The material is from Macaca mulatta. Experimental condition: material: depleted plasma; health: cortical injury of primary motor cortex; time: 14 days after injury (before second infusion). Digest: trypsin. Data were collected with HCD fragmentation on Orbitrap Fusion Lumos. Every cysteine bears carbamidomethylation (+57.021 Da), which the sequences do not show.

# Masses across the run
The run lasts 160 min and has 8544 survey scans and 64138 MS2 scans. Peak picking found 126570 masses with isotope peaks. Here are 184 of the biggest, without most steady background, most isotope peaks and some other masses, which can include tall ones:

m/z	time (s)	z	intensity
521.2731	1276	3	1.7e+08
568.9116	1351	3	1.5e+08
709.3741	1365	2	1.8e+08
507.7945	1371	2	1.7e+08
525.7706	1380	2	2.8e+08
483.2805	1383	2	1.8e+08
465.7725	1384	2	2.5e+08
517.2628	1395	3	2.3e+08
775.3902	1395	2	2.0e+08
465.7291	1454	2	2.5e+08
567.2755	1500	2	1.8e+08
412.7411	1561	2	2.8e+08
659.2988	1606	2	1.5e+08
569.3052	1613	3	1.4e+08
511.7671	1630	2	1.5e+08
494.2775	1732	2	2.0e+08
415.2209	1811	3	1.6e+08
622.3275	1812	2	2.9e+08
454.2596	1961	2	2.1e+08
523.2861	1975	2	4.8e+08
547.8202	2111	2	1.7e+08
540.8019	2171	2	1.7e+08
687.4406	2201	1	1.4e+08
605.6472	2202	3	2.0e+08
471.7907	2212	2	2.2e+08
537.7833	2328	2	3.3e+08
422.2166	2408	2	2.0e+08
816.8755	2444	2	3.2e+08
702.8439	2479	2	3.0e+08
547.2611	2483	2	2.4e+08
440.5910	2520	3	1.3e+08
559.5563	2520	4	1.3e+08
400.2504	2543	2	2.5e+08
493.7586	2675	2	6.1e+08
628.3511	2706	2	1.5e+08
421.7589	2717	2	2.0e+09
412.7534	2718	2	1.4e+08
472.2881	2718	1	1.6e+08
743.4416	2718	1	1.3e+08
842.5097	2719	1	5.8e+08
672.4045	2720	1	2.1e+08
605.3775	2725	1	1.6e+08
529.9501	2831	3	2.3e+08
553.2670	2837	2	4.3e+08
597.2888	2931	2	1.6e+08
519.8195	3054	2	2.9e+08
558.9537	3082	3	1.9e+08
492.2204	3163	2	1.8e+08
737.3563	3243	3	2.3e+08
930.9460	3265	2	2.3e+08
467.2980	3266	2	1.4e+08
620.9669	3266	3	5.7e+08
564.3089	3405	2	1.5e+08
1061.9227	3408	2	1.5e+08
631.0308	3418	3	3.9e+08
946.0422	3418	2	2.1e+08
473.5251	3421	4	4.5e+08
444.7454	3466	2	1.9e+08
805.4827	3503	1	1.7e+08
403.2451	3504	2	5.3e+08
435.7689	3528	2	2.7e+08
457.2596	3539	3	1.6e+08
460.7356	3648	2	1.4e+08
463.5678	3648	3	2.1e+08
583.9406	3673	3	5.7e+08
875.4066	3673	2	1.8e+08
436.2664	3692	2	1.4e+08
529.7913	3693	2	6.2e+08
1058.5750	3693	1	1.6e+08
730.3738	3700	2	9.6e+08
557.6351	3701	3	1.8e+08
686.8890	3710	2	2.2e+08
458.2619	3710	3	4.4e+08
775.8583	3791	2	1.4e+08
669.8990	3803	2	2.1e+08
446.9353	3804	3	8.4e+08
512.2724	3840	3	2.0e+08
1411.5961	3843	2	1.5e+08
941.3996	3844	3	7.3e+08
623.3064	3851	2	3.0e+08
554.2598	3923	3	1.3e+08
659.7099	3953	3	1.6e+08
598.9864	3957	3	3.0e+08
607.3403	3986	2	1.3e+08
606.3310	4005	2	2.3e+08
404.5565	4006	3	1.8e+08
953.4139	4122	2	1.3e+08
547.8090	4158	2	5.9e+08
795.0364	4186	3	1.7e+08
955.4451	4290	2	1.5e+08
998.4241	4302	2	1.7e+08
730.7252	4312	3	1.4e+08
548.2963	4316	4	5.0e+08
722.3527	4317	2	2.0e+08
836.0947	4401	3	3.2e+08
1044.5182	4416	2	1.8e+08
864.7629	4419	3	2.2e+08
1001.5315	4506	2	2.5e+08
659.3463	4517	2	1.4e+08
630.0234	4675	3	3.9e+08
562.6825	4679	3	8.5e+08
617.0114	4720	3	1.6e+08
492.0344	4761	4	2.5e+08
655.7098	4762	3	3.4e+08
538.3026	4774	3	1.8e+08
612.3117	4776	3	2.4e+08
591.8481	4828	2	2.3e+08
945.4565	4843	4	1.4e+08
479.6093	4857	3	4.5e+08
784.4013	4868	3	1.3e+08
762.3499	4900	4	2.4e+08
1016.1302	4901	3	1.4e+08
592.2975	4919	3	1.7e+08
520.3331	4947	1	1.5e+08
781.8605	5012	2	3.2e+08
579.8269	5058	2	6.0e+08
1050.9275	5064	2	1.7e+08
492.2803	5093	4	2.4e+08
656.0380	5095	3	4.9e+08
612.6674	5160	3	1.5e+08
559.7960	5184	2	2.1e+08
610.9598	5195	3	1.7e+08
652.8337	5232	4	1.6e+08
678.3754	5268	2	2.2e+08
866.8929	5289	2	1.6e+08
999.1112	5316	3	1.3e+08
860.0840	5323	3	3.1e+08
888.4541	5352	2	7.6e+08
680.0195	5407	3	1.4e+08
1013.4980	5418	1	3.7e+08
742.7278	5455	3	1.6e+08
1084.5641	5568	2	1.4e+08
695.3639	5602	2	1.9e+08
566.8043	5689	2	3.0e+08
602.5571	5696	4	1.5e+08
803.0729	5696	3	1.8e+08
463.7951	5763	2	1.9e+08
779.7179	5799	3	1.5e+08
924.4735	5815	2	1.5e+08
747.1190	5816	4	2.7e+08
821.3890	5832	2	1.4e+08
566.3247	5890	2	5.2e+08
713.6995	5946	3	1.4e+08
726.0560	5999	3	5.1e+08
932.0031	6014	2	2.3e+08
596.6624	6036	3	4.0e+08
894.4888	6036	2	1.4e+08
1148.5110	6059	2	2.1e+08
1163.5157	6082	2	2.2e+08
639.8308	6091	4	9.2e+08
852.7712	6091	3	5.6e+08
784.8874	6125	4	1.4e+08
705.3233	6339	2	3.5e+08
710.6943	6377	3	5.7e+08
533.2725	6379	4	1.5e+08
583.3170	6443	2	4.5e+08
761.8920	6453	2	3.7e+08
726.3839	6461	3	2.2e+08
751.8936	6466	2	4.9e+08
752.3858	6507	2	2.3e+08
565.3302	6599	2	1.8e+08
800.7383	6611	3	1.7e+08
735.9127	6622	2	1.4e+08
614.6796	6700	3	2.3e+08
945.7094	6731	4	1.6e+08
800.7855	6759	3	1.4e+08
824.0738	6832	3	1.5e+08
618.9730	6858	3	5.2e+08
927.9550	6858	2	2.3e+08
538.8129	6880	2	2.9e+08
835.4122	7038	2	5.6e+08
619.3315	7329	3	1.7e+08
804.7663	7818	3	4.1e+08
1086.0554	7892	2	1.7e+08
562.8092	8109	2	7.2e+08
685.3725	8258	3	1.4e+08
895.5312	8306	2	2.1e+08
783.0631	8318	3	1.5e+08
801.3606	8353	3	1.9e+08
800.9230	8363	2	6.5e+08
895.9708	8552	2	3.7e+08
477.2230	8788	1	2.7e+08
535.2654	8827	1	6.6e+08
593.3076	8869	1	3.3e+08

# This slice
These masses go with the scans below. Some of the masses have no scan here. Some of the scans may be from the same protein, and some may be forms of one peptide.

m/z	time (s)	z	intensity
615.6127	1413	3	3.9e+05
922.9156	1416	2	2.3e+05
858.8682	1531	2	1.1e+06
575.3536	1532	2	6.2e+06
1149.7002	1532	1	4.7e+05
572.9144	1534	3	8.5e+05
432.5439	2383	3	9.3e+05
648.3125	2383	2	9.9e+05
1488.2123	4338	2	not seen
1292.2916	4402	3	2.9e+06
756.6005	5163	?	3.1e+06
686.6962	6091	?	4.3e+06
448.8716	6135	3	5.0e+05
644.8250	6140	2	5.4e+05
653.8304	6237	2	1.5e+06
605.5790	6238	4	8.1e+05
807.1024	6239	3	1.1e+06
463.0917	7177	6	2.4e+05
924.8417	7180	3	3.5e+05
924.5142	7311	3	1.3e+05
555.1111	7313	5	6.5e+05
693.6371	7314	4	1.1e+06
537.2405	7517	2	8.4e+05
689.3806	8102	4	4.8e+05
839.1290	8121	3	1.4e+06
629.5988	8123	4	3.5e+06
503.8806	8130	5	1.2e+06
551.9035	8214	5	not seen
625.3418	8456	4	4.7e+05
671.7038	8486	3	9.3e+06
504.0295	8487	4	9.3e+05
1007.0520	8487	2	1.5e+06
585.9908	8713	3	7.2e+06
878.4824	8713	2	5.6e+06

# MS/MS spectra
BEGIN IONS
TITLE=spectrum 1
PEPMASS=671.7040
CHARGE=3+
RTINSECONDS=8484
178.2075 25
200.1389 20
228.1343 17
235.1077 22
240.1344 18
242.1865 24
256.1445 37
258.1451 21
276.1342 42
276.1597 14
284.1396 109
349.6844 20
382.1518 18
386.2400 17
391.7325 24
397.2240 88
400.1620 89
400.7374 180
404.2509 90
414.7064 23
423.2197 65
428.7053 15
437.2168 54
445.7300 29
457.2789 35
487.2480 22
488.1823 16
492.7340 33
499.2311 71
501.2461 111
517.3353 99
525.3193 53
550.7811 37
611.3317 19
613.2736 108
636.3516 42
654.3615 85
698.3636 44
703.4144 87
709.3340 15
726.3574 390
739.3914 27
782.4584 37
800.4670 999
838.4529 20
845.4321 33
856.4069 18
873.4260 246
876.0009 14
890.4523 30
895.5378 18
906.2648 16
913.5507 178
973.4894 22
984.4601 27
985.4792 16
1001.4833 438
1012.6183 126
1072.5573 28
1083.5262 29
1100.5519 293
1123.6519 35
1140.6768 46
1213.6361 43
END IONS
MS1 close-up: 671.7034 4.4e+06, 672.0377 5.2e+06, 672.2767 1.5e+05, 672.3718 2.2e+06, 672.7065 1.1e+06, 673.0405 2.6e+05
Peak labels: 404.2509 (y3), 517.3353 (y4), 703.4144 (y5), 800.4670 (y6), 400.7374 (y6++), 913.5507 (y7), 457.2789 (y7++), 1012.6183 (y8), 1140.6768 (y9), 876.0009 (y14++), 400.1620 (b3), 499.2311 (b4), 613.2736 (b5), 726.3574 (b6), 873.4260 (b7), 437.2168 (b7++), 1001.4833 (b8), 501.2461 (b8++), 1100.5519 (b9), 550.7811 (b9++), 1213.6361 (b10), 258.1451 (y2-H2O), 386.2400 (y3-H2O), 782.4584 (y6-H2O), 391.7325 (y6-H2O++), 895.5378 (y7-H2O), 1123.6519 (y9-NH3), 382.1518 (b3-H2O), 709.3340 (b6-NH3), 856.4069 (b7-NH3), 428.7053 (b7-NH3++), 984.4601 (b8-NH3), 492.7340 (b8-NH3++), 1083.5262 (b9-NH3), 235.1077 (a2), 698.3636 (a6), 845.4321 (a7), 973.4894 (a8), 1072.5573 (a9), 200.1389 (NL-CO internal), 228.1343 (NL internal), 242.1865 (LK internal), 256.1445 (PW-CO internal), 276.1342 (FQ internal), 284.1396 (PW internal), 397.2240 (LPW internal), 525.3193 (PWLK internal), 654.3615 (PWLKE internal)
Proposed peptide: DFHVNLFQVLPWLKEK, probability 0.99

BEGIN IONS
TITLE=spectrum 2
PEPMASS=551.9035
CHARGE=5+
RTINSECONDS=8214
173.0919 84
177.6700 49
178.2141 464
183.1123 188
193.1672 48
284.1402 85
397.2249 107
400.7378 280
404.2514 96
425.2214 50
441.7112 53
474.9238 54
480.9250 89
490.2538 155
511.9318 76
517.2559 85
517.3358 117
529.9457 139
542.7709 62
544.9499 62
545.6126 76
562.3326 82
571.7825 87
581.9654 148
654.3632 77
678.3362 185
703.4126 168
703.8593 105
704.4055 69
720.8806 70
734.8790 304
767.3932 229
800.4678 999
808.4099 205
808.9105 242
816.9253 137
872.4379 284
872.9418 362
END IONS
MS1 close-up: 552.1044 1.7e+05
Against scan 1, this peptide measures about 742.39 Da heavier. Shared peaks include scan 1's y3, y4, y5, y6 and y6++. Shifted by that mass, divided by the ion's charge: scan 1's b7++ to 808.4099 (b14++ here), b8++ to 872.4379 (b15++ here).
Peak labels: 404.2514 (y3), 517.3358 (y4), 703.4126 (y5), 800.4678 (y6), 400.7378 (y6++), 571.7825 (b10++), 678.3362 (b12++), 734.8790 (b13++), 490.2538 (b13+++), 808.4099 (b14++), 872.4379 (b15++), 581.9654 (b15+++), 562.3326 (y9-NH3++), 183.1123 (a2), 284.1402 (PW internal), 397.2249 (LPW internal), 654.3632 (PWLKE internal), 808.9105 (b14++ 13C), 872.9418 (b15++ 13C)
Proposed peptide: [Gln->pyro-Glu]-QVPAHARDFHVNLFQVLPWLKEK, probability 0.90

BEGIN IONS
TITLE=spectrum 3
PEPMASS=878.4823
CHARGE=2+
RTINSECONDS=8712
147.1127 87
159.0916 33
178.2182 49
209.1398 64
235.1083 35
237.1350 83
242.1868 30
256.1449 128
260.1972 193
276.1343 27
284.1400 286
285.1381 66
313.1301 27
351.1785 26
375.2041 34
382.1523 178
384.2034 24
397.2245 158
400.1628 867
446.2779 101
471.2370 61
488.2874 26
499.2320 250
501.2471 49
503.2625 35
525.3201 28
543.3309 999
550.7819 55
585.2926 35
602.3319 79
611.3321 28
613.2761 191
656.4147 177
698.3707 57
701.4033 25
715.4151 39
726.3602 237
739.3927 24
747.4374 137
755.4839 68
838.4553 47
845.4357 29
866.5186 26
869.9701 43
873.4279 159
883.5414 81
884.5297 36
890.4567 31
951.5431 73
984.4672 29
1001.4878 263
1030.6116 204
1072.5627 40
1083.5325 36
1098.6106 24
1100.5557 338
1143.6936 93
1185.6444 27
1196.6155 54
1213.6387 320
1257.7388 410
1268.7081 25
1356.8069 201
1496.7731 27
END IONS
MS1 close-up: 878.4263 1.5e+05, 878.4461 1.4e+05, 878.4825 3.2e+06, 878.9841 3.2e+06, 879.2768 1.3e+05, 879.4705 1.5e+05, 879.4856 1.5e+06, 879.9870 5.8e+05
Compared with scan 1, this peptide measures about 257.14 Da lighter. Recurring here: that scan's b5, b6, b7, b8, b8++, b9, b9++ and b10. Moved by the same mass: that scan's y3 to 147.1127 (y1 here), y4 to 260.1972 (y2 here), y5 to 446.2779 (y3 here), y6 to 543.3309 (y4 here), y7 to 656.4147 (y5 here).
Peak labels: 147.1127 (y1), 260.1972 (y2), 446.2779 (y3), 543.3309 (y4), 656.4147 (y5), 755.4839 (y6), 883.5414 (y7), 1030.6116 (y8), 1143.6936 (y9), 1257.7388 (y10), 1356.8069 (y11), 747.4374 (y12++), 400.1628 (b3), 499.2320 (b4), 613.2761 (b5), 726.3602 (b6), 873.4279 (b7), 1001.4878 (b8), 501.2471 (b8++), 1100.5557 (b9), 550.7819 (b9++), 1213.6387 (b10), 1496.7731 (b12), 242.1868 (y2-H2O), 525.3201 (y4-H2O), 866.5186 (y7-NH3), 382.1523 (b3-H2O), 984.4672 (b8-NH3), 1083.5325 (b9-NH3), 1196.6155 (b10-NH3), 235.1083 (a2), 471.2370 (a4), 845.4357 (a7), 1072.5627 (a9), 1185.6444 (a10), 869.9701 (p-NH3++), 209.1398 (HV-CO internal), 237.1350 (HV internal), 256.1449 (PW-CO internal), 276.1343 (FQ internal), 284.1400 (PW internal), 285.1381 (FH internal), 351.1785 (HVN internal), 375.2041 (NLF internal), 384.2034 (FHV internal), 397.2245 (LPW internal), 488.2874 (LFQV internal), 503.2625 (NLFQ internal), 159.0916 (imm W)
Proposed peptide: DFHVNLFQVLPWLK, probability 0.99

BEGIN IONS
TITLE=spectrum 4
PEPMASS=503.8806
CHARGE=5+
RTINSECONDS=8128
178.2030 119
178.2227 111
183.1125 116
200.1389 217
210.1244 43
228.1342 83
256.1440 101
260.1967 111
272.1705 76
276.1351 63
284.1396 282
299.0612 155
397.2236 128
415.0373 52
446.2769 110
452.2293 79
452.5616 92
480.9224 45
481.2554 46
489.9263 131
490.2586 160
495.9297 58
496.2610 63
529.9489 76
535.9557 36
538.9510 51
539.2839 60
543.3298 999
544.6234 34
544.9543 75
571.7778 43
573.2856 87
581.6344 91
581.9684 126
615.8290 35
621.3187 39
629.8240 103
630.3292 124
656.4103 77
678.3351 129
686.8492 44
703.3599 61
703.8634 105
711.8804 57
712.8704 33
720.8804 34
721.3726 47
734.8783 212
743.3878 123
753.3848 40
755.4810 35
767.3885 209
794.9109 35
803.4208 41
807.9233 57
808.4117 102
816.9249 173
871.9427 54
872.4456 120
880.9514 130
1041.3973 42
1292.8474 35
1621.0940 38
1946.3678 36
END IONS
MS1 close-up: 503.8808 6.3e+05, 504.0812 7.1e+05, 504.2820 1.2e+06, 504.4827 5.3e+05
Relative to scan 3, this peptide measures about 759.42 Da heavier. Recurring here: scan 3's y2, y3, y4, y5 and y6. Moved by the same mass, divided by the ion's charge: that scan's b8++ to 880.9514 (b15++ here).
Peak labels: 260.1967 (y2), 446.2769 (y3), 543.3298 (y4), 272.1705 (y4++), 656.4103 (y5), 755.4810 (y6), 228.1342 (b2), 629.8240 (b11++), 686.8492 (b12++), 743.3878 (b13++), 495.9297 (b13+++), 816.9249 (b14++), 544.9543 (b14+++), 880.9514 (b15++), 210.1244 (b2-H2O), 571.7778 (b10-NH3++), 621.3187 (b11-NH3++), 678.3351 (b12-NH3++), 734.8783 (b13-NH3++), 807.9233 (b14-H2O++), 808.4117 (b14-NH3++), 871.9427 (b15-H2O++), 872.4456 (b15-NH3++), 200.1389 (a2), 256.1440 (PW-CO internal), 276.1351 (FQ internal), 284.1396 (PW internal), 397.2236 (LPW internal), 496.2610 (b13+++ 13C), 630.3292 (b11++ 13C)
Proposed peptide: QVPAHARDFHVNLFQVLPWLK, probability 0.99

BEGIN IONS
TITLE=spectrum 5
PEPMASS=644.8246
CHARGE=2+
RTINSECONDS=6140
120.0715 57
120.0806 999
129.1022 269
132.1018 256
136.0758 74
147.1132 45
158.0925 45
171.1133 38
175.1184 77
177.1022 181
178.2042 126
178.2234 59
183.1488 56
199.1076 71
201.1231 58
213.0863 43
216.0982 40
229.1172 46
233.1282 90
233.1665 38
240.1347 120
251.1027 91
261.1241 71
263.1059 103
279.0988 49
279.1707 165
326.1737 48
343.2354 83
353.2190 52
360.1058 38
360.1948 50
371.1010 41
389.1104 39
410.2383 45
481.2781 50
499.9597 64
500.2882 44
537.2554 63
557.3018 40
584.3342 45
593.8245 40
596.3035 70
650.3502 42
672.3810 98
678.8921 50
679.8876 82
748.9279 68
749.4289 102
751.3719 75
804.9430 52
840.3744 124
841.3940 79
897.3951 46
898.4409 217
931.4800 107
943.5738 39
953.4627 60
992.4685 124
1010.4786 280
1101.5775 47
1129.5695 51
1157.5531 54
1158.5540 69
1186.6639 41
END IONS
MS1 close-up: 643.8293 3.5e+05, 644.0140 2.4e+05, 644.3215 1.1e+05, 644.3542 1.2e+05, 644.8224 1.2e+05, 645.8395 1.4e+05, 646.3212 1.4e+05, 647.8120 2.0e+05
Peak labels: 132.1018 (y1), 279.1707 (y2), 240.1347 (b2), 353.2190 (b3), 481.2781 (b4), 596.3035 (b5), 840.3744 (b7), 953.4627 (b8), 1010.4786 (b9), 1157.5531 (b10), 992.4685 (b9-H2O), 360.1058 (DED internal), 120.0806 (imm F), 1158.5540 (b10 13C)
Proposed peptide: [Glu->pyro-Glu]-EKLQDEDLGFL, probability 0.65

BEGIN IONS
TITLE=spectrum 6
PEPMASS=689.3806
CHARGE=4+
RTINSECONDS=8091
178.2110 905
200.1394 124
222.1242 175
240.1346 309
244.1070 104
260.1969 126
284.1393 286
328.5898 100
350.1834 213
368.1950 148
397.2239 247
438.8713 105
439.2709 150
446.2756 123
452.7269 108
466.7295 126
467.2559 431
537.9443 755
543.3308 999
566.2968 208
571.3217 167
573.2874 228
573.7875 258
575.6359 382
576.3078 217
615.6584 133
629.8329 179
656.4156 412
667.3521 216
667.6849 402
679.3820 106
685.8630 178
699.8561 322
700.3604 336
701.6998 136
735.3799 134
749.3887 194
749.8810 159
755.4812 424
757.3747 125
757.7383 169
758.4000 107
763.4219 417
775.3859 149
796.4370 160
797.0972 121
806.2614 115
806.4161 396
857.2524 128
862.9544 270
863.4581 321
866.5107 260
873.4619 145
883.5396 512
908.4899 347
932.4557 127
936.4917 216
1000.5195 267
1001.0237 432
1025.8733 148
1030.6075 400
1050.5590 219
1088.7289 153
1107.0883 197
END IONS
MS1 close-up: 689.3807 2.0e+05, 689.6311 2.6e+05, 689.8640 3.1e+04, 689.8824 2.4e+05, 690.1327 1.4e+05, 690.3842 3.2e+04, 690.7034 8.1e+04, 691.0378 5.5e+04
Relative to scan 4, the neutral mass is about 239.13 Da heavier. Shared peaks include scan 4's y2, y3, y4, y5 and y6. Shifted by that mass, divided by the ion's charge: that scan's b2 to 467.2559 (b4 here), b11++ to 749.3887 (b13++ here), b12++ to 806.4161 (b14++ here), b13++ to 862.9544 (b15++ here), b13+++ to 575.6359 (b15+++ here).
Peak labels: 260.1969 (y2), 446.2756 (y3), 543.3308 (y4), 656.4156 (y5), 755.4812 (y6), 883.5396 (y7), 1030.6075 (y8), 763.4219 (y19+++), 796.4370 (y20+++), 240.1346 (b2), 368.1950 (b3), 467.2559 (b4), 699.8561 (b12++), 749.3887 (b13++), 806.4161 (b14++), 537.9443 (b14+++), 862.9544 (b15++), 575.6359 (b15+++), 936.4917 (b16++), 1000.5195 (b17++), 667.3521 (b17+++), 700.3604 (b18+++), 866.5107 (y7-NH3), 222.1242 (b2-H2O), 350.1834 (b3-H2O), 284.1393 (PW internal), 397.2239 (LPW internal), 667.6849 (b17+++ 13C), 863.4581 (b15++ 13C), 1001.0237 (b17++ 13C)
Proposed peptide: [Gln->pyro-Glu]-QKQVPAHARDFHVNLFQVLPWLK, probability 0.99

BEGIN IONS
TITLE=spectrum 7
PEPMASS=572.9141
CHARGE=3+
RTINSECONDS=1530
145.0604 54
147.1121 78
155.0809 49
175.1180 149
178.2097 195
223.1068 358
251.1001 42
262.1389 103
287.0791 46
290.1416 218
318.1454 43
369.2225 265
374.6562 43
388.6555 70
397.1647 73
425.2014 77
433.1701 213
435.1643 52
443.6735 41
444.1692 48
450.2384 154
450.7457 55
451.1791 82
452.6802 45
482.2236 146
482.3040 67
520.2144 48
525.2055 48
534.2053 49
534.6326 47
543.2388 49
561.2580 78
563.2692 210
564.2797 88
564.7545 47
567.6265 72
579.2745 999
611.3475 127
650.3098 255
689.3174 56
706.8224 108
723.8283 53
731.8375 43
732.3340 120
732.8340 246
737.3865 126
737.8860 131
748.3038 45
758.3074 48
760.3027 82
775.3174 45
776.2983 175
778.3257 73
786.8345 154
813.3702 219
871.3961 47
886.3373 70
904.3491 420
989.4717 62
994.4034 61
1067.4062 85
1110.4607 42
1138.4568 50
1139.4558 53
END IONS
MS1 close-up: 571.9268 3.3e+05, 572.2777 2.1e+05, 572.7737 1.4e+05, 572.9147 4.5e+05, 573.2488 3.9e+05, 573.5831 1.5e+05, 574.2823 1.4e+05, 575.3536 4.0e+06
Peak labels: 147.1121 (y1), 262.1389 (y2), 425.2014 (y3), 482.2236 (y4), 579.2745 (y5), 290.1416 (y5++), 650.3098 (y6), 813.3702 (y7), 706.8224 (y12++), 786.8345 (y13++), 145.0604 (b2), 776.2983 (b7), 388.6555 (b7++), 904.3491 (b8), 452.6802 (b8++), 1067.4062 (b9), 534.2053 (b9++), 1138.4568 (b10), 561.2580 (y5-H2O), 1110.4607 (y10-NH3), 778.3257 (y13-NH3++), 287.0791 (b3-H2O), 886.3373 (b8-H2O), 443.6735 (b8-H2O++), 444.1692 (b8-NH3++), 525.2055 (b9-H2O++), 748.3038 (a7), 155.0809 (PG internal), 318.1454 (PGY internal), 433.1701 (PGYD internal), 1139.4558 (b10 13C)
Proposed peptide: GSCERDAQYAPGYDK, probability 0.99

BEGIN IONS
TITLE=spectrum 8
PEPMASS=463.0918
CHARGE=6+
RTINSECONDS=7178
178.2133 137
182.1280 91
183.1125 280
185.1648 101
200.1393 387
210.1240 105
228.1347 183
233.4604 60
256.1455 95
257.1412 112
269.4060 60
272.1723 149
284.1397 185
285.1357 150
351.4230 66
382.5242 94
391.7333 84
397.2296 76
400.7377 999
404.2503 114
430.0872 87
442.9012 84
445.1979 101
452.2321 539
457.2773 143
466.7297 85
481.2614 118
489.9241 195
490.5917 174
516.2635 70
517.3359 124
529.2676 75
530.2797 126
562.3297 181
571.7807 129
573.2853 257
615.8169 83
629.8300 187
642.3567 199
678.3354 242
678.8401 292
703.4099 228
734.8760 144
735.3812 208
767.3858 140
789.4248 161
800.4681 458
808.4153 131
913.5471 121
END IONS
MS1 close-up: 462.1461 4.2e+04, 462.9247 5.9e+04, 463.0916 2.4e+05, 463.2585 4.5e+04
Peak labels: 404.2503 (y3), 517.3359 (y4), 703.4099 (y5), 800.4681 (y6), 400.7377 (y6++), 913.5471 (y7), 457.2773 (y7++), 228.1347 (b2), 629.8300 (b11++), 391.7333 (y6-H2O++), 562.3297 (y9-NH3++), 210.1240 (b2-H2O), 516.2635 (b5-NH3), 571.7807 (b10-NH3++), 678.3354 (b12-NH3++), 734.8760 (b13-NH3++), 808.4153 (b14-NH3++), 200.1393 (a2), 256.1455 (PW-CO internal), 257.1412 (FH-CO internal), 284.1397 (PW internal), 285.1357 (FH internal), 678.8401 (b12-NH3++ 13C), 735.3812 (b13-NH3++ 13C)
Proposed peptide: QVPAHARDFHVNLFQVLPWLKEK with an M+1 precursor, probability 0.90

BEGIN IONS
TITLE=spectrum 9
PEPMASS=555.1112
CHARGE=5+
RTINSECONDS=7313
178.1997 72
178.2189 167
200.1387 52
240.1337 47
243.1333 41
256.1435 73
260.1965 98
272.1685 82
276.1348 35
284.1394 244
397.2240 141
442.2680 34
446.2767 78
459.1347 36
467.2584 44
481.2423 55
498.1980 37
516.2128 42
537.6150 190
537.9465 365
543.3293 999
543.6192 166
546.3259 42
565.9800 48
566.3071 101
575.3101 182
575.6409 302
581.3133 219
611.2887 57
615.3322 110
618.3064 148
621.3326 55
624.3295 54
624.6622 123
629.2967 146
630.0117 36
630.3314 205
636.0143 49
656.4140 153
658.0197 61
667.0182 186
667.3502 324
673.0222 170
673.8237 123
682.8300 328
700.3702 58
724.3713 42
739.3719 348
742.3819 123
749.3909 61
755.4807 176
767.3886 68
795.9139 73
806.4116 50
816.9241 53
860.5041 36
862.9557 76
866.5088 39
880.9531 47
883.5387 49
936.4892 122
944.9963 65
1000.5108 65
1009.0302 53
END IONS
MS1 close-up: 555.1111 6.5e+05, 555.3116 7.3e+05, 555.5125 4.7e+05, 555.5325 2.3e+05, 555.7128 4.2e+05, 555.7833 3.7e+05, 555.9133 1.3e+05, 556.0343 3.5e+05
Relative to scan 6, this peptide measures about 17.03 Da heavier. The peaks in common include scan 6's y2, y3, y4, y5, y6 and y7. Shifted by that mass, divided by the ion's charge: that scan's b14+++ to 543.6192, b15+++ to 581.3133, b16++ to 944.9963, b17++ to 1009.0302, b17+++ to 673.0222.
Peak labels: 260.1965 (y2), 446.2767 (y3), 543.3293 (y4), 272.1685 (y4++), 656.4140 (y5), 755.4807 (y6), 883.5387 (y7), 566.3071 (b10++), 543.6192 (b14+++), 581.3133 (b15+++), 944.9963 (b16++), 630.3314 (b16+++), 1009.0302 (b17++), 673.0222 (b17+++), 866.5088 (y7-NH3), 240.1337 (b2-NH3), 467.2584 (b4-NH3), 749.3909 (b13-NH3++), 806.4116 (b14-NH3++), 862.9557 (b15-NH3++), 936.4892 (b16-NH3++), 1000.5108 (b17-NH3++), 397.2240 (LPW internal)
Proposed peptide: QKQVPAHARDFHVNLFQVLPWLK, probability 0.90

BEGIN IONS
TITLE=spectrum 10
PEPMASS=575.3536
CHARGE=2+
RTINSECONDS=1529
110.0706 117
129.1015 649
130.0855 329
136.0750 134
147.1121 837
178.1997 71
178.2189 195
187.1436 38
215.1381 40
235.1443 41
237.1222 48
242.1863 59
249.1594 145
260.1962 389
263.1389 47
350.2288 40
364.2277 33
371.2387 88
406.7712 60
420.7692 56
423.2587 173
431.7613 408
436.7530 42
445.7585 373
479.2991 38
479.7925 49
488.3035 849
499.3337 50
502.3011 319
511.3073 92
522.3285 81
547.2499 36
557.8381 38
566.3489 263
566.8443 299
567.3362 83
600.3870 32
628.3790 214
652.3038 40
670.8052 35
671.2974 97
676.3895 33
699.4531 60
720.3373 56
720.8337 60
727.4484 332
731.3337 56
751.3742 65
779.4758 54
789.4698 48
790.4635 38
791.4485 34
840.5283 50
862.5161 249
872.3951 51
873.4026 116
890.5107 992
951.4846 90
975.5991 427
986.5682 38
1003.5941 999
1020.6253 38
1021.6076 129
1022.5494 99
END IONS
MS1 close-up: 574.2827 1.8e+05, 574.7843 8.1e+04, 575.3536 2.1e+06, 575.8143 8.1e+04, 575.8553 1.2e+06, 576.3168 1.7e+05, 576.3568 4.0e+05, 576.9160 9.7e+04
Peak labels: 147.1121 (y1), 260.1962 (y2), 423.2587 (y3), 522.3285 (y4), 779.4758 (y6), 215.1381 (b2), 371.2387 (b3), 499.3337 (b4), 628.3790 (b5), 727.4484 (b6), 364.2277 (b6++), 890.5107 (b7), 445.7585 (b7++), 1003.5941 (b8), 502.3011 (b8++), 129.1015 (y1-H2O), 130.0855 (y1-NH3), 242.1863 (y2-H2O), 436.7530 (b7-H2O++), 986.5682 (b8-NH3), 187.1436 (a2), 600.3870 (a5), 699.4531 (a6), 862.5161 (a7), 975.5991 (a8), 566.3489 (p-H2O++), 566.8443 (p-NH3++), 235.1443 (VY-CO internal), 263.1389 (VY internal), 136.0750 (imm Y)
Proposed peptide: LTRKEVYIK, probability 0.99

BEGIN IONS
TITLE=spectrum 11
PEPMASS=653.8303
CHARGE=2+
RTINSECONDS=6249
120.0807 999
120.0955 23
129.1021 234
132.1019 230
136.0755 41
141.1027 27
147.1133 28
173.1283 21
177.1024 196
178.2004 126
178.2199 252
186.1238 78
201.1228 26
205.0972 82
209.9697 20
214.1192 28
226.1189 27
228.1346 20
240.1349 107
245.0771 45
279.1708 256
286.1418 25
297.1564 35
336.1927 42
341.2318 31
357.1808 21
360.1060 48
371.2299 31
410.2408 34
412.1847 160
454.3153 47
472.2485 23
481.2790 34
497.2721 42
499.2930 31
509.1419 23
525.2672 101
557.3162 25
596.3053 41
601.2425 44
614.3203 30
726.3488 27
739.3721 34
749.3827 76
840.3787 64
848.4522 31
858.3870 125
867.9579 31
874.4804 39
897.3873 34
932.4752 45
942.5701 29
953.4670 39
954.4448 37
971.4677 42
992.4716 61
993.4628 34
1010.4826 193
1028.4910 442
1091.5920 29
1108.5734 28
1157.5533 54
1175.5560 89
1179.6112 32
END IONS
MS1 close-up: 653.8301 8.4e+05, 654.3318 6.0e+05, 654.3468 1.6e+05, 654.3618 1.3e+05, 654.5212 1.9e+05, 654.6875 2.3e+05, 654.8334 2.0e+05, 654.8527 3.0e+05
Peak labels: 132.1019 (y1), 279.1708 (y2), 336.1927 (y3), 371.2299 (b3), 499.2930 (b4), 614.3203 (b5), 858.3870 (b7), 971.4677 (b8), 1028.4910 (b9), 1175.5560 (b10), 240.1349 (b2-H2O), 481.2790 (b4-H2O), 596.3053 (b5-H2O), 840.3787 (b7-H2O), 953.4670 (b8-H2O), 954.4448 (b8-NH3), 1010.4826 (b9-H2O), 1157.5533 (b10-H2O), 177.1024 (GF-CO internal), 205.0972 (GF internal), 245.0771 (DE internal), 286.1418 (DLG internal), 360.1060 (DED internal), 120.0807 (imm F)
Proposed peptide: EKLQDEDLGFL, probability 0.99

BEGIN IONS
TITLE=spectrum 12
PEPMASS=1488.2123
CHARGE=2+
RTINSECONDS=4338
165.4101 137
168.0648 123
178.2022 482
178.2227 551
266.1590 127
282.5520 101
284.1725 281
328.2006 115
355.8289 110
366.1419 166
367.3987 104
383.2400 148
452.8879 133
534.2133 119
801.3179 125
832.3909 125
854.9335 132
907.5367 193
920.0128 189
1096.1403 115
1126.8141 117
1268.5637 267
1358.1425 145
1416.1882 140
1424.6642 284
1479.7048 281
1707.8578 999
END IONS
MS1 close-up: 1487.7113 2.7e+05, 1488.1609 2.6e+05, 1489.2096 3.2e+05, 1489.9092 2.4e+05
Peak labels: 284.1725 (y2), 383.2400 (y3), 907.5367 (y9), 1707.8578 (y16), 1358.1425 (y26++), 1268.5637 (b12), 266.1590 (y2-H2O), 1479.7048 (p-NH3++)
Proposed peptide: FLCTGGVSPYADPNTCRGDSGGPLIVHK, probability 0.60

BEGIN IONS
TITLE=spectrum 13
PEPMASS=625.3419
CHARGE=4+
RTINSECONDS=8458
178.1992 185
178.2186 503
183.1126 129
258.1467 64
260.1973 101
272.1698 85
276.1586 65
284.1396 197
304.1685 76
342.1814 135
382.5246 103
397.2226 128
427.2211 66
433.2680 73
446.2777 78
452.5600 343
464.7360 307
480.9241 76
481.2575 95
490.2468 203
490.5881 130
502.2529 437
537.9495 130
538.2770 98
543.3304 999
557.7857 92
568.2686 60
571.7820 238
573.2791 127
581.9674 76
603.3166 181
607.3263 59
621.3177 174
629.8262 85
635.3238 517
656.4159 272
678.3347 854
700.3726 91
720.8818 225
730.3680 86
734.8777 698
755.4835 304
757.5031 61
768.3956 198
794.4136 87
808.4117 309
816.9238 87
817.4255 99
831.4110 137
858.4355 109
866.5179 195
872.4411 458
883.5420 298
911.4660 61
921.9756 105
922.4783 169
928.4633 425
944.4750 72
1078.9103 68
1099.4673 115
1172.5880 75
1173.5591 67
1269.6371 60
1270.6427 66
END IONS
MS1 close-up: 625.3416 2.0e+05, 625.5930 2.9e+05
Against scan 4, the neutral mass is about 17.03 Da lighter. Recurring here: that scan's y2, y3, y4, y4++, y5 and y6. Shifted by that mass, divided by the ion's charge: scan 4's b11++ to 621.3177, b12++ to 678.3347, b13++ to 734.8777, b14++ to 808.4117, b15++ to 872.4411.
Peak labels: 260.1973 (y2), 446.2777 (y3), 543.3304 (y4), 272.1698 (y4++), 656.4159 (y5), 755.4835 (y6), 883.5420 (y7), 571.7820 (b10++), 621.3177 (b11++), 678.3347 (b12++), 452.5600 (b12+++), 734.8777 (b13++), 808.4117 (b14++), 872.4411 (b15++), 581.9674 (b15+++), 921.9756 (b16++), 866.5179 (y7-NH3), 183.1126 (a2), 284.1396 (PW internal), 397.2226 (LPW internal), 922.4783 (b16++ 13C)
Proposed peptide: [Gln->pyro-Glu]-QVPAHARDFHVNLFQVLPWLK, probability 0.99

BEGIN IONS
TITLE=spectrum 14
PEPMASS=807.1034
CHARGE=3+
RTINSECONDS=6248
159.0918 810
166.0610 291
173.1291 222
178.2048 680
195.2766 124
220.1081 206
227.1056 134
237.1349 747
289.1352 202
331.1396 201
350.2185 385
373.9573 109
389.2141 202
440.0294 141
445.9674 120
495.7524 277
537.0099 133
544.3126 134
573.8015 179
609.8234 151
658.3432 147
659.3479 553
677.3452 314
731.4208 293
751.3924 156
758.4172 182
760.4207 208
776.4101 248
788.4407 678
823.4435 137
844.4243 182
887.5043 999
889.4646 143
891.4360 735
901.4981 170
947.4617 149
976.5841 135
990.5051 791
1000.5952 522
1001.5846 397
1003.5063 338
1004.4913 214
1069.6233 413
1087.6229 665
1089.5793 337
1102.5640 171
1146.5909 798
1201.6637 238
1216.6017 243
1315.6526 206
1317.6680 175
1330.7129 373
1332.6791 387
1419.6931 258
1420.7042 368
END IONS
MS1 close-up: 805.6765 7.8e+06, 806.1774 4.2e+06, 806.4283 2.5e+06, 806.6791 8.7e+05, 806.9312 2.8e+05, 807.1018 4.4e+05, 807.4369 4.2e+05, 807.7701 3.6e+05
Peak labels: 389.2141 (y3), 677.3452 (y5), 776.4101 (y6), 891.4360 (y7), 990.5051 (y8), 495.7524 (y8++), 1089.5793 (y9), 1146.5909 (y10), 573.8015 (y10++), 1332.6791 (y11), 1419.6931 (y12), 731.4208 (b6), 788.4407 (b7), 887.5043 (b8), 1000.5952 (b9), 1087.6229 (b10), 544.3126 (b10++), 1330.7129 (b12), 1315.6526 (y11-NH3), 1069.6233 (b10-H2O), 289.1352 (CK internal), 331.1396 (SWG internal), 159.0918 (imm W), 1420.7042 (y12 13C)
Proposed peptide: SRFIQVGVISWGVVDVCKNQK, probability 0.99

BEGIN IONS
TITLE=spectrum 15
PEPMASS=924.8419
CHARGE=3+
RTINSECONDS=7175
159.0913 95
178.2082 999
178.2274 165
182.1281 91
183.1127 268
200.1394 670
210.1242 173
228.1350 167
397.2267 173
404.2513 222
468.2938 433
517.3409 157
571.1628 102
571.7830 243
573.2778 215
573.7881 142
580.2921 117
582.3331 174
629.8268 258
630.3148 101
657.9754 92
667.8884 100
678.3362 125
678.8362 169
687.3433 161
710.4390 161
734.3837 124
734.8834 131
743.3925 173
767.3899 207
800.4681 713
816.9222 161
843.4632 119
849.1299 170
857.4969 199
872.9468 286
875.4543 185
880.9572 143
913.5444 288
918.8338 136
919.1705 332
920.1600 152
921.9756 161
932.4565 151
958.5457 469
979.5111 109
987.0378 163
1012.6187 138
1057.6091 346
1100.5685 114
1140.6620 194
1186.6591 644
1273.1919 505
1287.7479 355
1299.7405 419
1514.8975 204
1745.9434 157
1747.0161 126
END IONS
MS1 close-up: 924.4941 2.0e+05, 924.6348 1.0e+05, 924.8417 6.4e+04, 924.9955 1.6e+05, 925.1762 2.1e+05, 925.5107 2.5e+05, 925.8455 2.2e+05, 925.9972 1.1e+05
Compared with scan 2, the neutral mass is about 17.02 Da heavier. Recurring here: scan 2's y3, y4 and y6. Shifted by that mass, divided by the ion's charge: that scan's b10++ to 580.2921, b13++ to 743.3925, b14++ to 816.9222, b15++ to 880.9572.
Peak labels: 404.2513 (y3), 517.3409 (y4), 800.4681 (y6), 913.5444 (y7), 1012.6187 (y8), 1140.6620 (y9), 1287.7479 (y10), 1514.8975 (y12), 1273.1919 (y21++), 849.1299 (y21+++), 228.1350 (b2), 875.4543 (b8), 580.2921 (b10++), 629.8268 (b11++), 743.3925 (b13++), 816.9222 (b14++), 880.9572 (b15++), 987.0378 (b17++), 210.1242 (b2-H2O), 571.7830 (b10-NH3++), 678.3362 (b12-NH3++), 734.3837 (b13-H2O++), 734.8834 (b13-NH3++), 921.9756 (b16-NH3++), 200.1394 (a2), 918.8338 (p-H2O+++), 919.1705 (p-NH3+++), 397.2267 (LPW internal), 159.0913 (imm W), 678.8362 (b12-NH3++ 13C)
Proposed peptide: QVPAHARDFHVNLFQVLPWLKEK, probability 0.99
Further peaks fit a co-eluting peptide: AGFSWIEVTFKNPPVR (2+, m/z 924.49): 468.2938 (y4), 582.3331 (y5), 857.4969 (y7), 958.5457 (y8), 1186.6591 (y10), 1299.7405 (y11)

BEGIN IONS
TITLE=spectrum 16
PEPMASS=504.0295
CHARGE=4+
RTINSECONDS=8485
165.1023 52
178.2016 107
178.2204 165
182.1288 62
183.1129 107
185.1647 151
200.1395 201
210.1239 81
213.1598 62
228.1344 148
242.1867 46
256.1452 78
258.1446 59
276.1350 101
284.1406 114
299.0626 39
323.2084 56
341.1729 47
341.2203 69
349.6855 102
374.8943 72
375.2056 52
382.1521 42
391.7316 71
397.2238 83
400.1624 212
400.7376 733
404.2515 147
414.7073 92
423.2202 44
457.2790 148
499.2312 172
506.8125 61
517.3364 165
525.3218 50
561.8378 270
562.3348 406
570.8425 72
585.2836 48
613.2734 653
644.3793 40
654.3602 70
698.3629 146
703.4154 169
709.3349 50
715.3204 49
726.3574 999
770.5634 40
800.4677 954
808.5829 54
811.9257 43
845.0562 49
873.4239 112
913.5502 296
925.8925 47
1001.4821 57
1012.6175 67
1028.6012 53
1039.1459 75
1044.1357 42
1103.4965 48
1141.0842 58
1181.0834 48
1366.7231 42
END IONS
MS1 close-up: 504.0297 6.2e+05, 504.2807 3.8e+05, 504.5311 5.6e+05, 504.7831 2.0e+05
Same neutral mass as scan 1, in a different charge state and at about the same time. Recurring here: that scan's y3, y4, y5, y6, y6++, y7, y7++ and y8.
Peak labels: 404.2515 (y3), 517.3364 (y4), 703.4154 (y5), 800.4677 (y6), 400.7376 (y6++), 913.5502 (y7), 457.2790 (y7++), 1012.6175 (y8), 506.8125 (y8++), 570.8425 (y9++), 644.3793 (y10++), 400.1624 (b3), 499.2312 (b4), 613.2734 (b5), 726.3574 (b6), 873.4239 (b7), 1001.4821 (b8), 258.1446 (y2-H2O), 391.7316 (y6-H2O++), 561.8378 (y9-H2O++), 562.3348 (y9-NH3++), 382.1521 (b3-H2O), 709.3349 (b6-NH3), 698.3629 (a6), 185.1647 (VL-CO internal), 200.1395 (NL-CO internal), 213.1598 (VL internal), 228.1344 (NL internal), 242.1867 (LK internal), 256.1452 (PW-CO internal), 276.1350 (FQ internal), 284.1406 (PW internal), 341.2203 (QVL internal), 375.2056 (NLF internal), 397.2238 (LPW internal), 525.3218 (PWLK internal), 654.3602 (PWLKE internal)
Proposed peptide: DFHVNLFQVLPWLKEK, probability 0.99

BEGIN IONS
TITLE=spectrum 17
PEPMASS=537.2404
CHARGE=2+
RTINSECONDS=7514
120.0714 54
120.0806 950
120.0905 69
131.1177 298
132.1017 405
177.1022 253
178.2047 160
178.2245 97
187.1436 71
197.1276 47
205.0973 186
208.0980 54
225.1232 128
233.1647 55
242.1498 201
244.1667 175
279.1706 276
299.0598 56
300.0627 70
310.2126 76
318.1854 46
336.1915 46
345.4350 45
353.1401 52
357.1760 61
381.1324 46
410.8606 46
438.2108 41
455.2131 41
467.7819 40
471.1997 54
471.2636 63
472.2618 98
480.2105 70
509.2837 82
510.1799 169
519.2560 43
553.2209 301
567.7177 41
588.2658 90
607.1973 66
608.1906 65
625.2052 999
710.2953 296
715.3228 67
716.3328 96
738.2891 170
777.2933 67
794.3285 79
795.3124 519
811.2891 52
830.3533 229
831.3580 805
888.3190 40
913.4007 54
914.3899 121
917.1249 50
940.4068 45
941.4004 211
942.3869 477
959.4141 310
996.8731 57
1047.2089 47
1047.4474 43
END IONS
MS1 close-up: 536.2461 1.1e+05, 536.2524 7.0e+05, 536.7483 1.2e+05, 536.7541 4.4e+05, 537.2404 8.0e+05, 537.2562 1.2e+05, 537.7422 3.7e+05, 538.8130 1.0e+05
Against scan 11, this peptide measures about 233.18 Da lighter. The peaks in common include scan 11's y1, y2 and y3. Moved by the same mass: scan 11's b7 to 625.2052 (b5 here), b8 to 738.2891 (b6 here), b9 to 795.3124 (b7 here), b10 to 942.3869 (b8 here).
Peak labels: 132.1017 (y1), 279.1706 (y2), 336.1915 (y3), 242.1498 (b2), 357.1760 (b3), 510.1799 (b4), 625.2052 (b5), 738.2891 (b6), 795.3124 (b7), 942.3869 (b8), 225.1232 (b2-NH3), 607.1973 (b5-H2O), 777.2933 (b7-H2O), 710.2953 (a6), 914.3899 (a8), 177.1022 (GF-CO internal), 205.0973 (GF internal), 120.0806 (imm F)
Proposed peptide: LQDEDLGFL and an aluminium ion in place of three protons (+23.958 Da), position not fixed by the fragments, probability 0.90

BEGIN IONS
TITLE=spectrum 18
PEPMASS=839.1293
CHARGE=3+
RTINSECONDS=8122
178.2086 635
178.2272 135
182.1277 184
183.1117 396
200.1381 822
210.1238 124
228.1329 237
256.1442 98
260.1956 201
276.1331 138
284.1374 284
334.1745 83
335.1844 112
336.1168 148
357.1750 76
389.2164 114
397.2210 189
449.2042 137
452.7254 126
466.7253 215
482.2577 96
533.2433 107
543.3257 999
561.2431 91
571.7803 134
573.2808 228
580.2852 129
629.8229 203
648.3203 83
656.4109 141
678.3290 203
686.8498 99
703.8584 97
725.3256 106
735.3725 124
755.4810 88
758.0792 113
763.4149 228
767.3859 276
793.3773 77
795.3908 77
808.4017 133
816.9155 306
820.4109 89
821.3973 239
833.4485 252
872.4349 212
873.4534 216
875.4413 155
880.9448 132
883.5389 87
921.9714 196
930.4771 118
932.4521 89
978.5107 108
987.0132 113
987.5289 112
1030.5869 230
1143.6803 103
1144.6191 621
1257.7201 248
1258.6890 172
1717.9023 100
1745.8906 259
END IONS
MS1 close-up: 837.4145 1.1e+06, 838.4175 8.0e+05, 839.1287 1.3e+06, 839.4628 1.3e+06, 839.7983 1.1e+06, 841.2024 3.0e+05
Same neutral mass as scan 4, at another charge and at about the same time. Recurring here: that scan's b11++, b12++, b14++, b15++, y2, y4, y5 and y6.
Peak labels: 260.1956 (y2), 543.3257 (y4), 656.4109 (y5), 755.4810 (y6), 883.5389 (y7), 1030.5869 (y8), 1143.6803 (y9), 1257.7201 (y10), 1144.6191 (y19++), 763.4149 (y19+++), 228.1329 (b2), 875.4413 (b8), 580.2852 (b10++), 629.8229 (b11++), 686.8498 (b12++), 816.9155 (b14++), 880.9448 (b15++), 930.4771 (b16++), 987.0132 (b17++), 210.1238 (b2-H2O), 571.7803 (b10-NH3++), 678.3290 (b12-NH3++), 808.4017 (b14-NH3++), 872.4349 (b15-NH3++), 921.9714 (b16-NH3++), 978.5107 (b17-NH3++), 200.1381 (a2), 833.4485 (p-NH3+++), 256.1442 (PW-CO internal), 276.1331 (FQ internal), 284.1374 (PW internal), 389.2164 (LFQ internal), 397.2210 (LPW internal), 648.3203 (PAHARD internal)
Proposed peptide: QVPAHARDFHVNLFQVLPWLK, probability 0.99

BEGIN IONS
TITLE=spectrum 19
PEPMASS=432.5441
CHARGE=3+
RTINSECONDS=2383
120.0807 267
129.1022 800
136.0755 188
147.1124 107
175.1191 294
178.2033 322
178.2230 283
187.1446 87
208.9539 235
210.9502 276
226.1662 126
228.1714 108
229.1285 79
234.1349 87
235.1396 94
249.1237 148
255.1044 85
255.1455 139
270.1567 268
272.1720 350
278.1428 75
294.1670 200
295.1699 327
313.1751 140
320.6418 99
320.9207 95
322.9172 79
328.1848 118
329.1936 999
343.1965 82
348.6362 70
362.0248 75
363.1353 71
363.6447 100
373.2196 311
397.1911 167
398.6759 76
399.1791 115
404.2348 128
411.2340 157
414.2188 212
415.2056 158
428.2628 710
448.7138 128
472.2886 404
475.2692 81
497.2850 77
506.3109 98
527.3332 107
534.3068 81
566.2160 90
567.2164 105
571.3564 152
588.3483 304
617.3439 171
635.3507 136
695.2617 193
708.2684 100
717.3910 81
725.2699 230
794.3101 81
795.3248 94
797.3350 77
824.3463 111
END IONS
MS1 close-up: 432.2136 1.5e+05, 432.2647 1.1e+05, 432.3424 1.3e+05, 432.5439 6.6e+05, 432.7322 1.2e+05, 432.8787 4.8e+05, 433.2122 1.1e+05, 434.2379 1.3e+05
Peak labels: 175.1191 (y1), 272.1720 (y2), 373.2196 (y3), 472.2886 (y4), 571.3564 (y5), 228.1714 (b2), 725.2699 (b6), 363.1353 (b6++), 255.1455 (y2-NH3)
Proposed peptide: VKDISEVVTPR plus an iron(III) ion in place of three protons (+52.911 Da), site not determined, probability 0.90

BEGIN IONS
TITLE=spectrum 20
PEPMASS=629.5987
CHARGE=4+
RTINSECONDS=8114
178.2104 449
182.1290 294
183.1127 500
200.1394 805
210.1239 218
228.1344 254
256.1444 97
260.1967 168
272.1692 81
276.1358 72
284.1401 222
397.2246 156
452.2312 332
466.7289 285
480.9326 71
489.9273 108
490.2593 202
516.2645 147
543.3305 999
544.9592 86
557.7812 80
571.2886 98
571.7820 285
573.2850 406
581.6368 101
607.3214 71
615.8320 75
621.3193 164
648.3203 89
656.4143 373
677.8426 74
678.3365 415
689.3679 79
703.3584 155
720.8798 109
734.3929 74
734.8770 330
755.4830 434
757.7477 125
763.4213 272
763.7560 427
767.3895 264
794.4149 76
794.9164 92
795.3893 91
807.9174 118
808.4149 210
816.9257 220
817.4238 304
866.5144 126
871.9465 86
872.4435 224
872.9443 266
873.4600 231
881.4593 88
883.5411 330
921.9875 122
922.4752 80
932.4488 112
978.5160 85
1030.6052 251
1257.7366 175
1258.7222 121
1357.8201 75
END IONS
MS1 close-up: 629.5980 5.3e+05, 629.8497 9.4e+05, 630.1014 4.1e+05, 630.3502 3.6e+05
The same neutral mass as scan 18, in a different charge state and at about the same time. The peaks in common include that scan's y2, y4, y5, y6, y7, y8, y10 and y19+++.
Peak labels: 260.1967 (y2), 543.3305 (y4), 272.1692 (y4++), 656.4143 (y5), 755.4830 (y6), 883.5411 (y7), 1030.6052 (y8), 1257.7366 (y10), 763.4213 (y19+++), 228.1344 (b2), 816.9257 (b14++), 866.5144 (y7-NH3), 210.1239 (b2-H2O), 571.2886 (b10-H2O++), 571.7820 (b10-NH3++), 621.3193 (b11-NH3++), 677.8426 (b12-H2O++), 678.3365 (b12-NH3++), 734.8770 (b13-NH3++), 807.9174 (b14-H2O++), 808.4149 (b14-NH3++), 871.9465 (b15-H2O++), 872.4435 (b15-NH3++), 978.5160 (b17-NH3++), 200.1394 (a2), 256.1444 (PW-CO internal), 276.1358 (FQ internal), 284.1401 (PW internal), 397.2246 (LPW internal), 648.3203 (PAHARD internal), 763.7560 (y19+++ 13C), 817.4238 (b14++ 13C), 872.9443 (b15-NH3++ 13C)
Proposed peptide: QVPAHARDFHVNLFQVLPWLK, probability 0.90

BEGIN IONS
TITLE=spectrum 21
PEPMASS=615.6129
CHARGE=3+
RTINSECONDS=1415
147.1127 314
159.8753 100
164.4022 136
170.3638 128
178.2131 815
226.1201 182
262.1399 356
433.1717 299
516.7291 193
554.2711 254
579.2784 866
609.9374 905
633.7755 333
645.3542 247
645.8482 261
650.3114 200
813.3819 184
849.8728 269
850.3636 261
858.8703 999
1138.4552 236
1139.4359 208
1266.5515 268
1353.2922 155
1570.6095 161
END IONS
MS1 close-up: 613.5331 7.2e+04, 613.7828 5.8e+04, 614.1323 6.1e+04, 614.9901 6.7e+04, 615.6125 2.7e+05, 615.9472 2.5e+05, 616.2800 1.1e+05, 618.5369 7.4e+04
Against scan 7, the neutral mass is about 128.10 Da heavier. Recurring here: that scan's y1, y2, y5, y6 and y7. Moved by the same mass, divided by the ion's charge: that scan's b8++ to 516.7291 (b9++ here), b10 to 1266.5515 (b11 here).
Peak labels: 147.1127 (y1), 262.1399 (y2), 579.2784 (y5), 650.3114 (y6), 813.3819 (y7), 858.8703 (y15++), 516.7291 (b9++), 1266.5515 (b11), 633.7755 (b11++), 849.8728 (b15++), 850.3636 (y15-NH3++), 609.9374 (p-NH3+++), 226.1201 (APG internal), 433.1717 (PGYD internal)
Proposed peptide: KGSCERDAQYAPGYDK, probability 0.90

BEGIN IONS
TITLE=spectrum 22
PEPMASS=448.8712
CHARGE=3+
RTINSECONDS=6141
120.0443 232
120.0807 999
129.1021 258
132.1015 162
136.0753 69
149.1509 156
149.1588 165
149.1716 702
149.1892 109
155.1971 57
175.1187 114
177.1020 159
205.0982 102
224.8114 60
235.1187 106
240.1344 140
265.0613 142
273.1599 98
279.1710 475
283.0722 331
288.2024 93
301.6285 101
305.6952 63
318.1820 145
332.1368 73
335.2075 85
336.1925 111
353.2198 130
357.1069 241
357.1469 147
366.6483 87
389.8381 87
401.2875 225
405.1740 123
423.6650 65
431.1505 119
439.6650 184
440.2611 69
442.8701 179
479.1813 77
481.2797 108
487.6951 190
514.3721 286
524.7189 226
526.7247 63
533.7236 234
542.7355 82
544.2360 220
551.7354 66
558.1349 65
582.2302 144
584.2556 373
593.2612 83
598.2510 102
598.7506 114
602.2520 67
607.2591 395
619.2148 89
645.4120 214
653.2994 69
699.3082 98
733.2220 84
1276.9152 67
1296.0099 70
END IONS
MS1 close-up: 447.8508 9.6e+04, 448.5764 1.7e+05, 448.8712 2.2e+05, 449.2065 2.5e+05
Peak labels: 132.1015 (y1), 279.1710 (y2), 336.1925 (y3), 602.2520 (y5), 533.7236 (b9++), 607.2591 (b10++), 318.1820 (y3-H2O), 240.1344 (b2-H2O), 353.2198 (b3-H2O), 481.2797 (b4-H2O), 439.6650 (b7-H2O++), 524.7189 (b9-H2O++), 598.2510 (b10-H2O++), 598.7506 (b10-NH3++), 442.8701 (p-H2O+++), 120.0807 (imm F)
Proposed peptide: EKLQDEDLGFL plus a calcium ion in place of two protons (+37.947 Da), site not determined, probability 0.40

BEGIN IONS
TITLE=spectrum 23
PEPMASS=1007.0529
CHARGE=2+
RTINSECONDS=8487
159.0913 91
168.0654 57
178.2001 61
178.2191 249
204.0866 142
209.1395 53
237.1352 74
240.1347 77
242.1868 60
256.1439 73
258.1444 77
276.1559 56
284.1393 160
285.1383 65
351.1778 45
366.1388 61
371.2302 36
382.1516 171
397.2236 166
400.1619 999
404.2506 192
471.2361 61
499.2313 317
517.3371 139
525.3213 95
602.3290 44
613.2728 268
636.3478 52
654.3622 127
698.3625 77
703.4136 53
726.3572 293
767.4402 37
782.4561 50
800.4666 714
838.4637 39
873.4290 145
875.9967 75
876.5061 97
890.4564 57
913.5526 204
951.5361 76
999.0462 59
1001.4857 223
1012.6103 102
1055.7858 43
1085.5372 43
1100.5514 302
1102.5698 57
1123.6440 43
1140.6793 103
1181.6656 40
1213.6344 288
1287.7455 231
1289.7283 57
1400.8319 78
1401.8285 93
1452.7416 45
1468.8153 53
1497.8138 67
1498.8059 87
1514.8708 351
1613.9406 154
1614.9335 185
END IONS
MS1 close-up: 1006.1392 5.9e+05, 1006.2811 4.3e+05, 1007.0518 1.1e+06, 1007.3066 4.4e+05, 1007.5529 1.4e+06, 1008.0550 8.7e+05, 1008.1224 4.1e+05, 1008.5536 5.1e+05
The same neutral mass as scan 1, in a different charge state and at about the same time. Shared peaks include that scan's y3, y4, y5, y6, y7, y8, y9 and y14++.
Peak labels: 276.1559 (y2), 404.2506 (y3), 517.3371 (y4), 703.4136 (y5), 800.4666 (y6), 913.5526 (y7), 1012.6103 (y8), 1140.6793 (y9), 1287.7455 (y10), 1400.8319 (y11), 1514.8708 (y12), 1613.9406 (y13), 875.9967 (y14++), 400.1619 (b3), 499.2313 (b4), 613.2728 (b5), 726.3572 (b6), 873.4290 (b7), 1001.4857 (b8), 1100.5514 (b9), 1213.6344 (b10), 258.1444 (y2-H2O), 782.4561 (y6-H2O), 1123.6440 (y9-NH3), 382.1516 (b3-H2O), 471.2361 (a4), 698.3625 (a6), 209.1395 (HV-CO internal), 237.1352 (HV internal), 242.1868 (LK internal), 256.1439 (PW-CO internal), 284.1393 (PW internal), 351.1778 (HVN internal), 371.2302 (LKE internal), 397.2236 (LPW internal), 525.3213 (PWLK internal), 654.3622 (PWLKE internal), 159.0913 (imm W), 876.5061 (y14++ 13C), 1401.8285 (y11 13C), 1614.9335 (y13 13C)
Proposed peptide: DFHVNLFQVLPWLKEK, probability 0.99

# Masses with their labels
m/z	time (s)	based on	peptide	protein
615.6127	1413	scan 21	KGSCERDAQYAPGYDK	Complement C2 (F6YJW2)
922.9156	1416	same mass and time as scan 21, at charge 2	KGSCERDAQYAPGYDK	Complement C2 (F6YJW2)
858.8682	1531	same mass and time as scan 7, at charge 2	GSCERDAQYAPGYDK	Complement C2 (F6YJW2)
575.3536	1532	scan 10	LTRKEVYIK	Complement C2 (F6YJW2)
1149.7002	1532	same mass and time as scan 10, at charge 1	LTRKEVYIK	Complement C2 (F6YJW2)
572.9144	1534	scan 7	GSCERDAQYAPGYDK	Complement C2 (F6YJW2)
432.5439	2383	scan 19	VKDISEVVTPR, carrying an iron(III) ion in place of three protons (+52.911 Da) at an undetermined site	Complement C2 (F6YJW2)
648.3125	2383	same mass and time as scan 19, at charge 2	VKDISEVVTPR, carrying an iron(III) ion in place of three protons (+52.911 Da) at an undetermined site	Complement C2 (F6YJW2)
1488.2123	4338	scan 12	FLCTGGVSPYADPNTCRGDSGGPLIVHK (uncertain)	Complement C2 (F6YJW2), if the peptide is right
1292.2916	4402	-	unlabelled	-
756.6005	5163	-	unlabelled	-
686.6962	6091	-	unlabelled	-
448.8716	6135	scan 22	EKLQDEDLGFL and a calcium ion in place of two protons (+37.947 Da), position not fixed by the fragments (only a guess)	Complement C2 (F6YJW2), if the peptide is right
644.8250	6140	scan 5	[Glu->pyro-Glu]-EKLQDEDLGFL (uncertain)	Complement C2 (F6YJW2), if the peptide is right
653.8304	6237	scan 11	EKLQDEDLGFL	Complement C2 (F6YJW2)
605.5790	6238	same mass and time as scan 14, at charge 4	SRFIQVGVISWGVVDVCKNQK	Complement C2 (F6YJW2)
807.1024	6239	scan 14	SRFIQVGVISWGVVDVCKNQK	Complement C2 (F6YJW2)
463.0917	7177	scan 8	QVPAHARDFHVNLFQVLPWLKEK with an M+1 precursor	Complement C2 (F6YJW2)
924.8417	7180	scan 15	QVPAHARDFHVNLFQVLPWLKEK	Complement C2 (F6YJW2)
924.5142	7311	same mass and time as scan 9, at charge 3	QKQVPAHARDFHVNLFQVLPWLK	Complement C2 (F6YJW2)
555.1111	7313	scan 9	QKQVPAHARDFHVNLFQVLPWLK	Complement C2 (F6YJW2)
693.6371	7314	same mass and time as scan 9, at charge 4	QKQVPAHARDFHVNLFQVLPWLK	Complement C2 (F6YJW2)
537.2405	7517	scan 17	LQDEDLGFL + an aluminium ion in place of three protons (+23.958 Da) (site open)	Complement C2 (F6YJW2)
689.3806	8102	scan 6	[Gln->pyro-Glu]-QKQVPAHARDFHVNLFQVLPWLK	Complement C2 (F6YJW2)
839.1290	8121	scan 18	QVPAHARDFHVNLFQVLPWLK	Complement C2 (F6YJW2)
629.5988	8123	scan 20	QVPAHARDFHVNLFQVLPWLK	Complement C2 (F6YJW2)
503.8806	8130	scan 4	QVPAHARDFHVNLFQVLPWLK	Complement C2 (F6YJW2)
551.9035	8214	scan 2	[Gln->pyro-Glu]-QVPAHARDFHVNLFQVLPWLKEK	Complement C2 (F6YJW2)
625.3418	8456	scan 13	[Gln->pyro-Glu]-QVPAHARDFHVNLFQVLPWLK	Complement C2 (F6YJW2)
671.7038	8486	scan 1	DFHVNLFQVLPWLKEK	Complement C2 (F6YJW2)
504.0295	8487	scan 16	DFHVNLFQVLPWLKEK	Complement C2 (F6YJW2)
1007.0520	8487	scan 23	DFHVNLFQVLPWLKEK	Complement C2 (F6YJW2)
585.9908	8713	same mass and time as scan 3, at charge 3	DFHVNLFQVLPWLK	Complement C2 (F6YJW2)
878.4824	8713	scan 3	DFHVNLFQVLPWLK	Complement C2 (F6YJW2)

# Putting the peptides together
- Scans 1, 2, 3, 4, 6, 7, 8, 9, 10, 11, 13, 14, 15, 16, 17, 18, 19, 20, 21 and 23: 12 peptides of Complement C2 (C2, F6YJW2). These scans cover residues 1141-1149, 1154-1180, 1210-1230 and 1232-1265 of its 1265 residues. Scans 5, 12 and 22 may belong here too.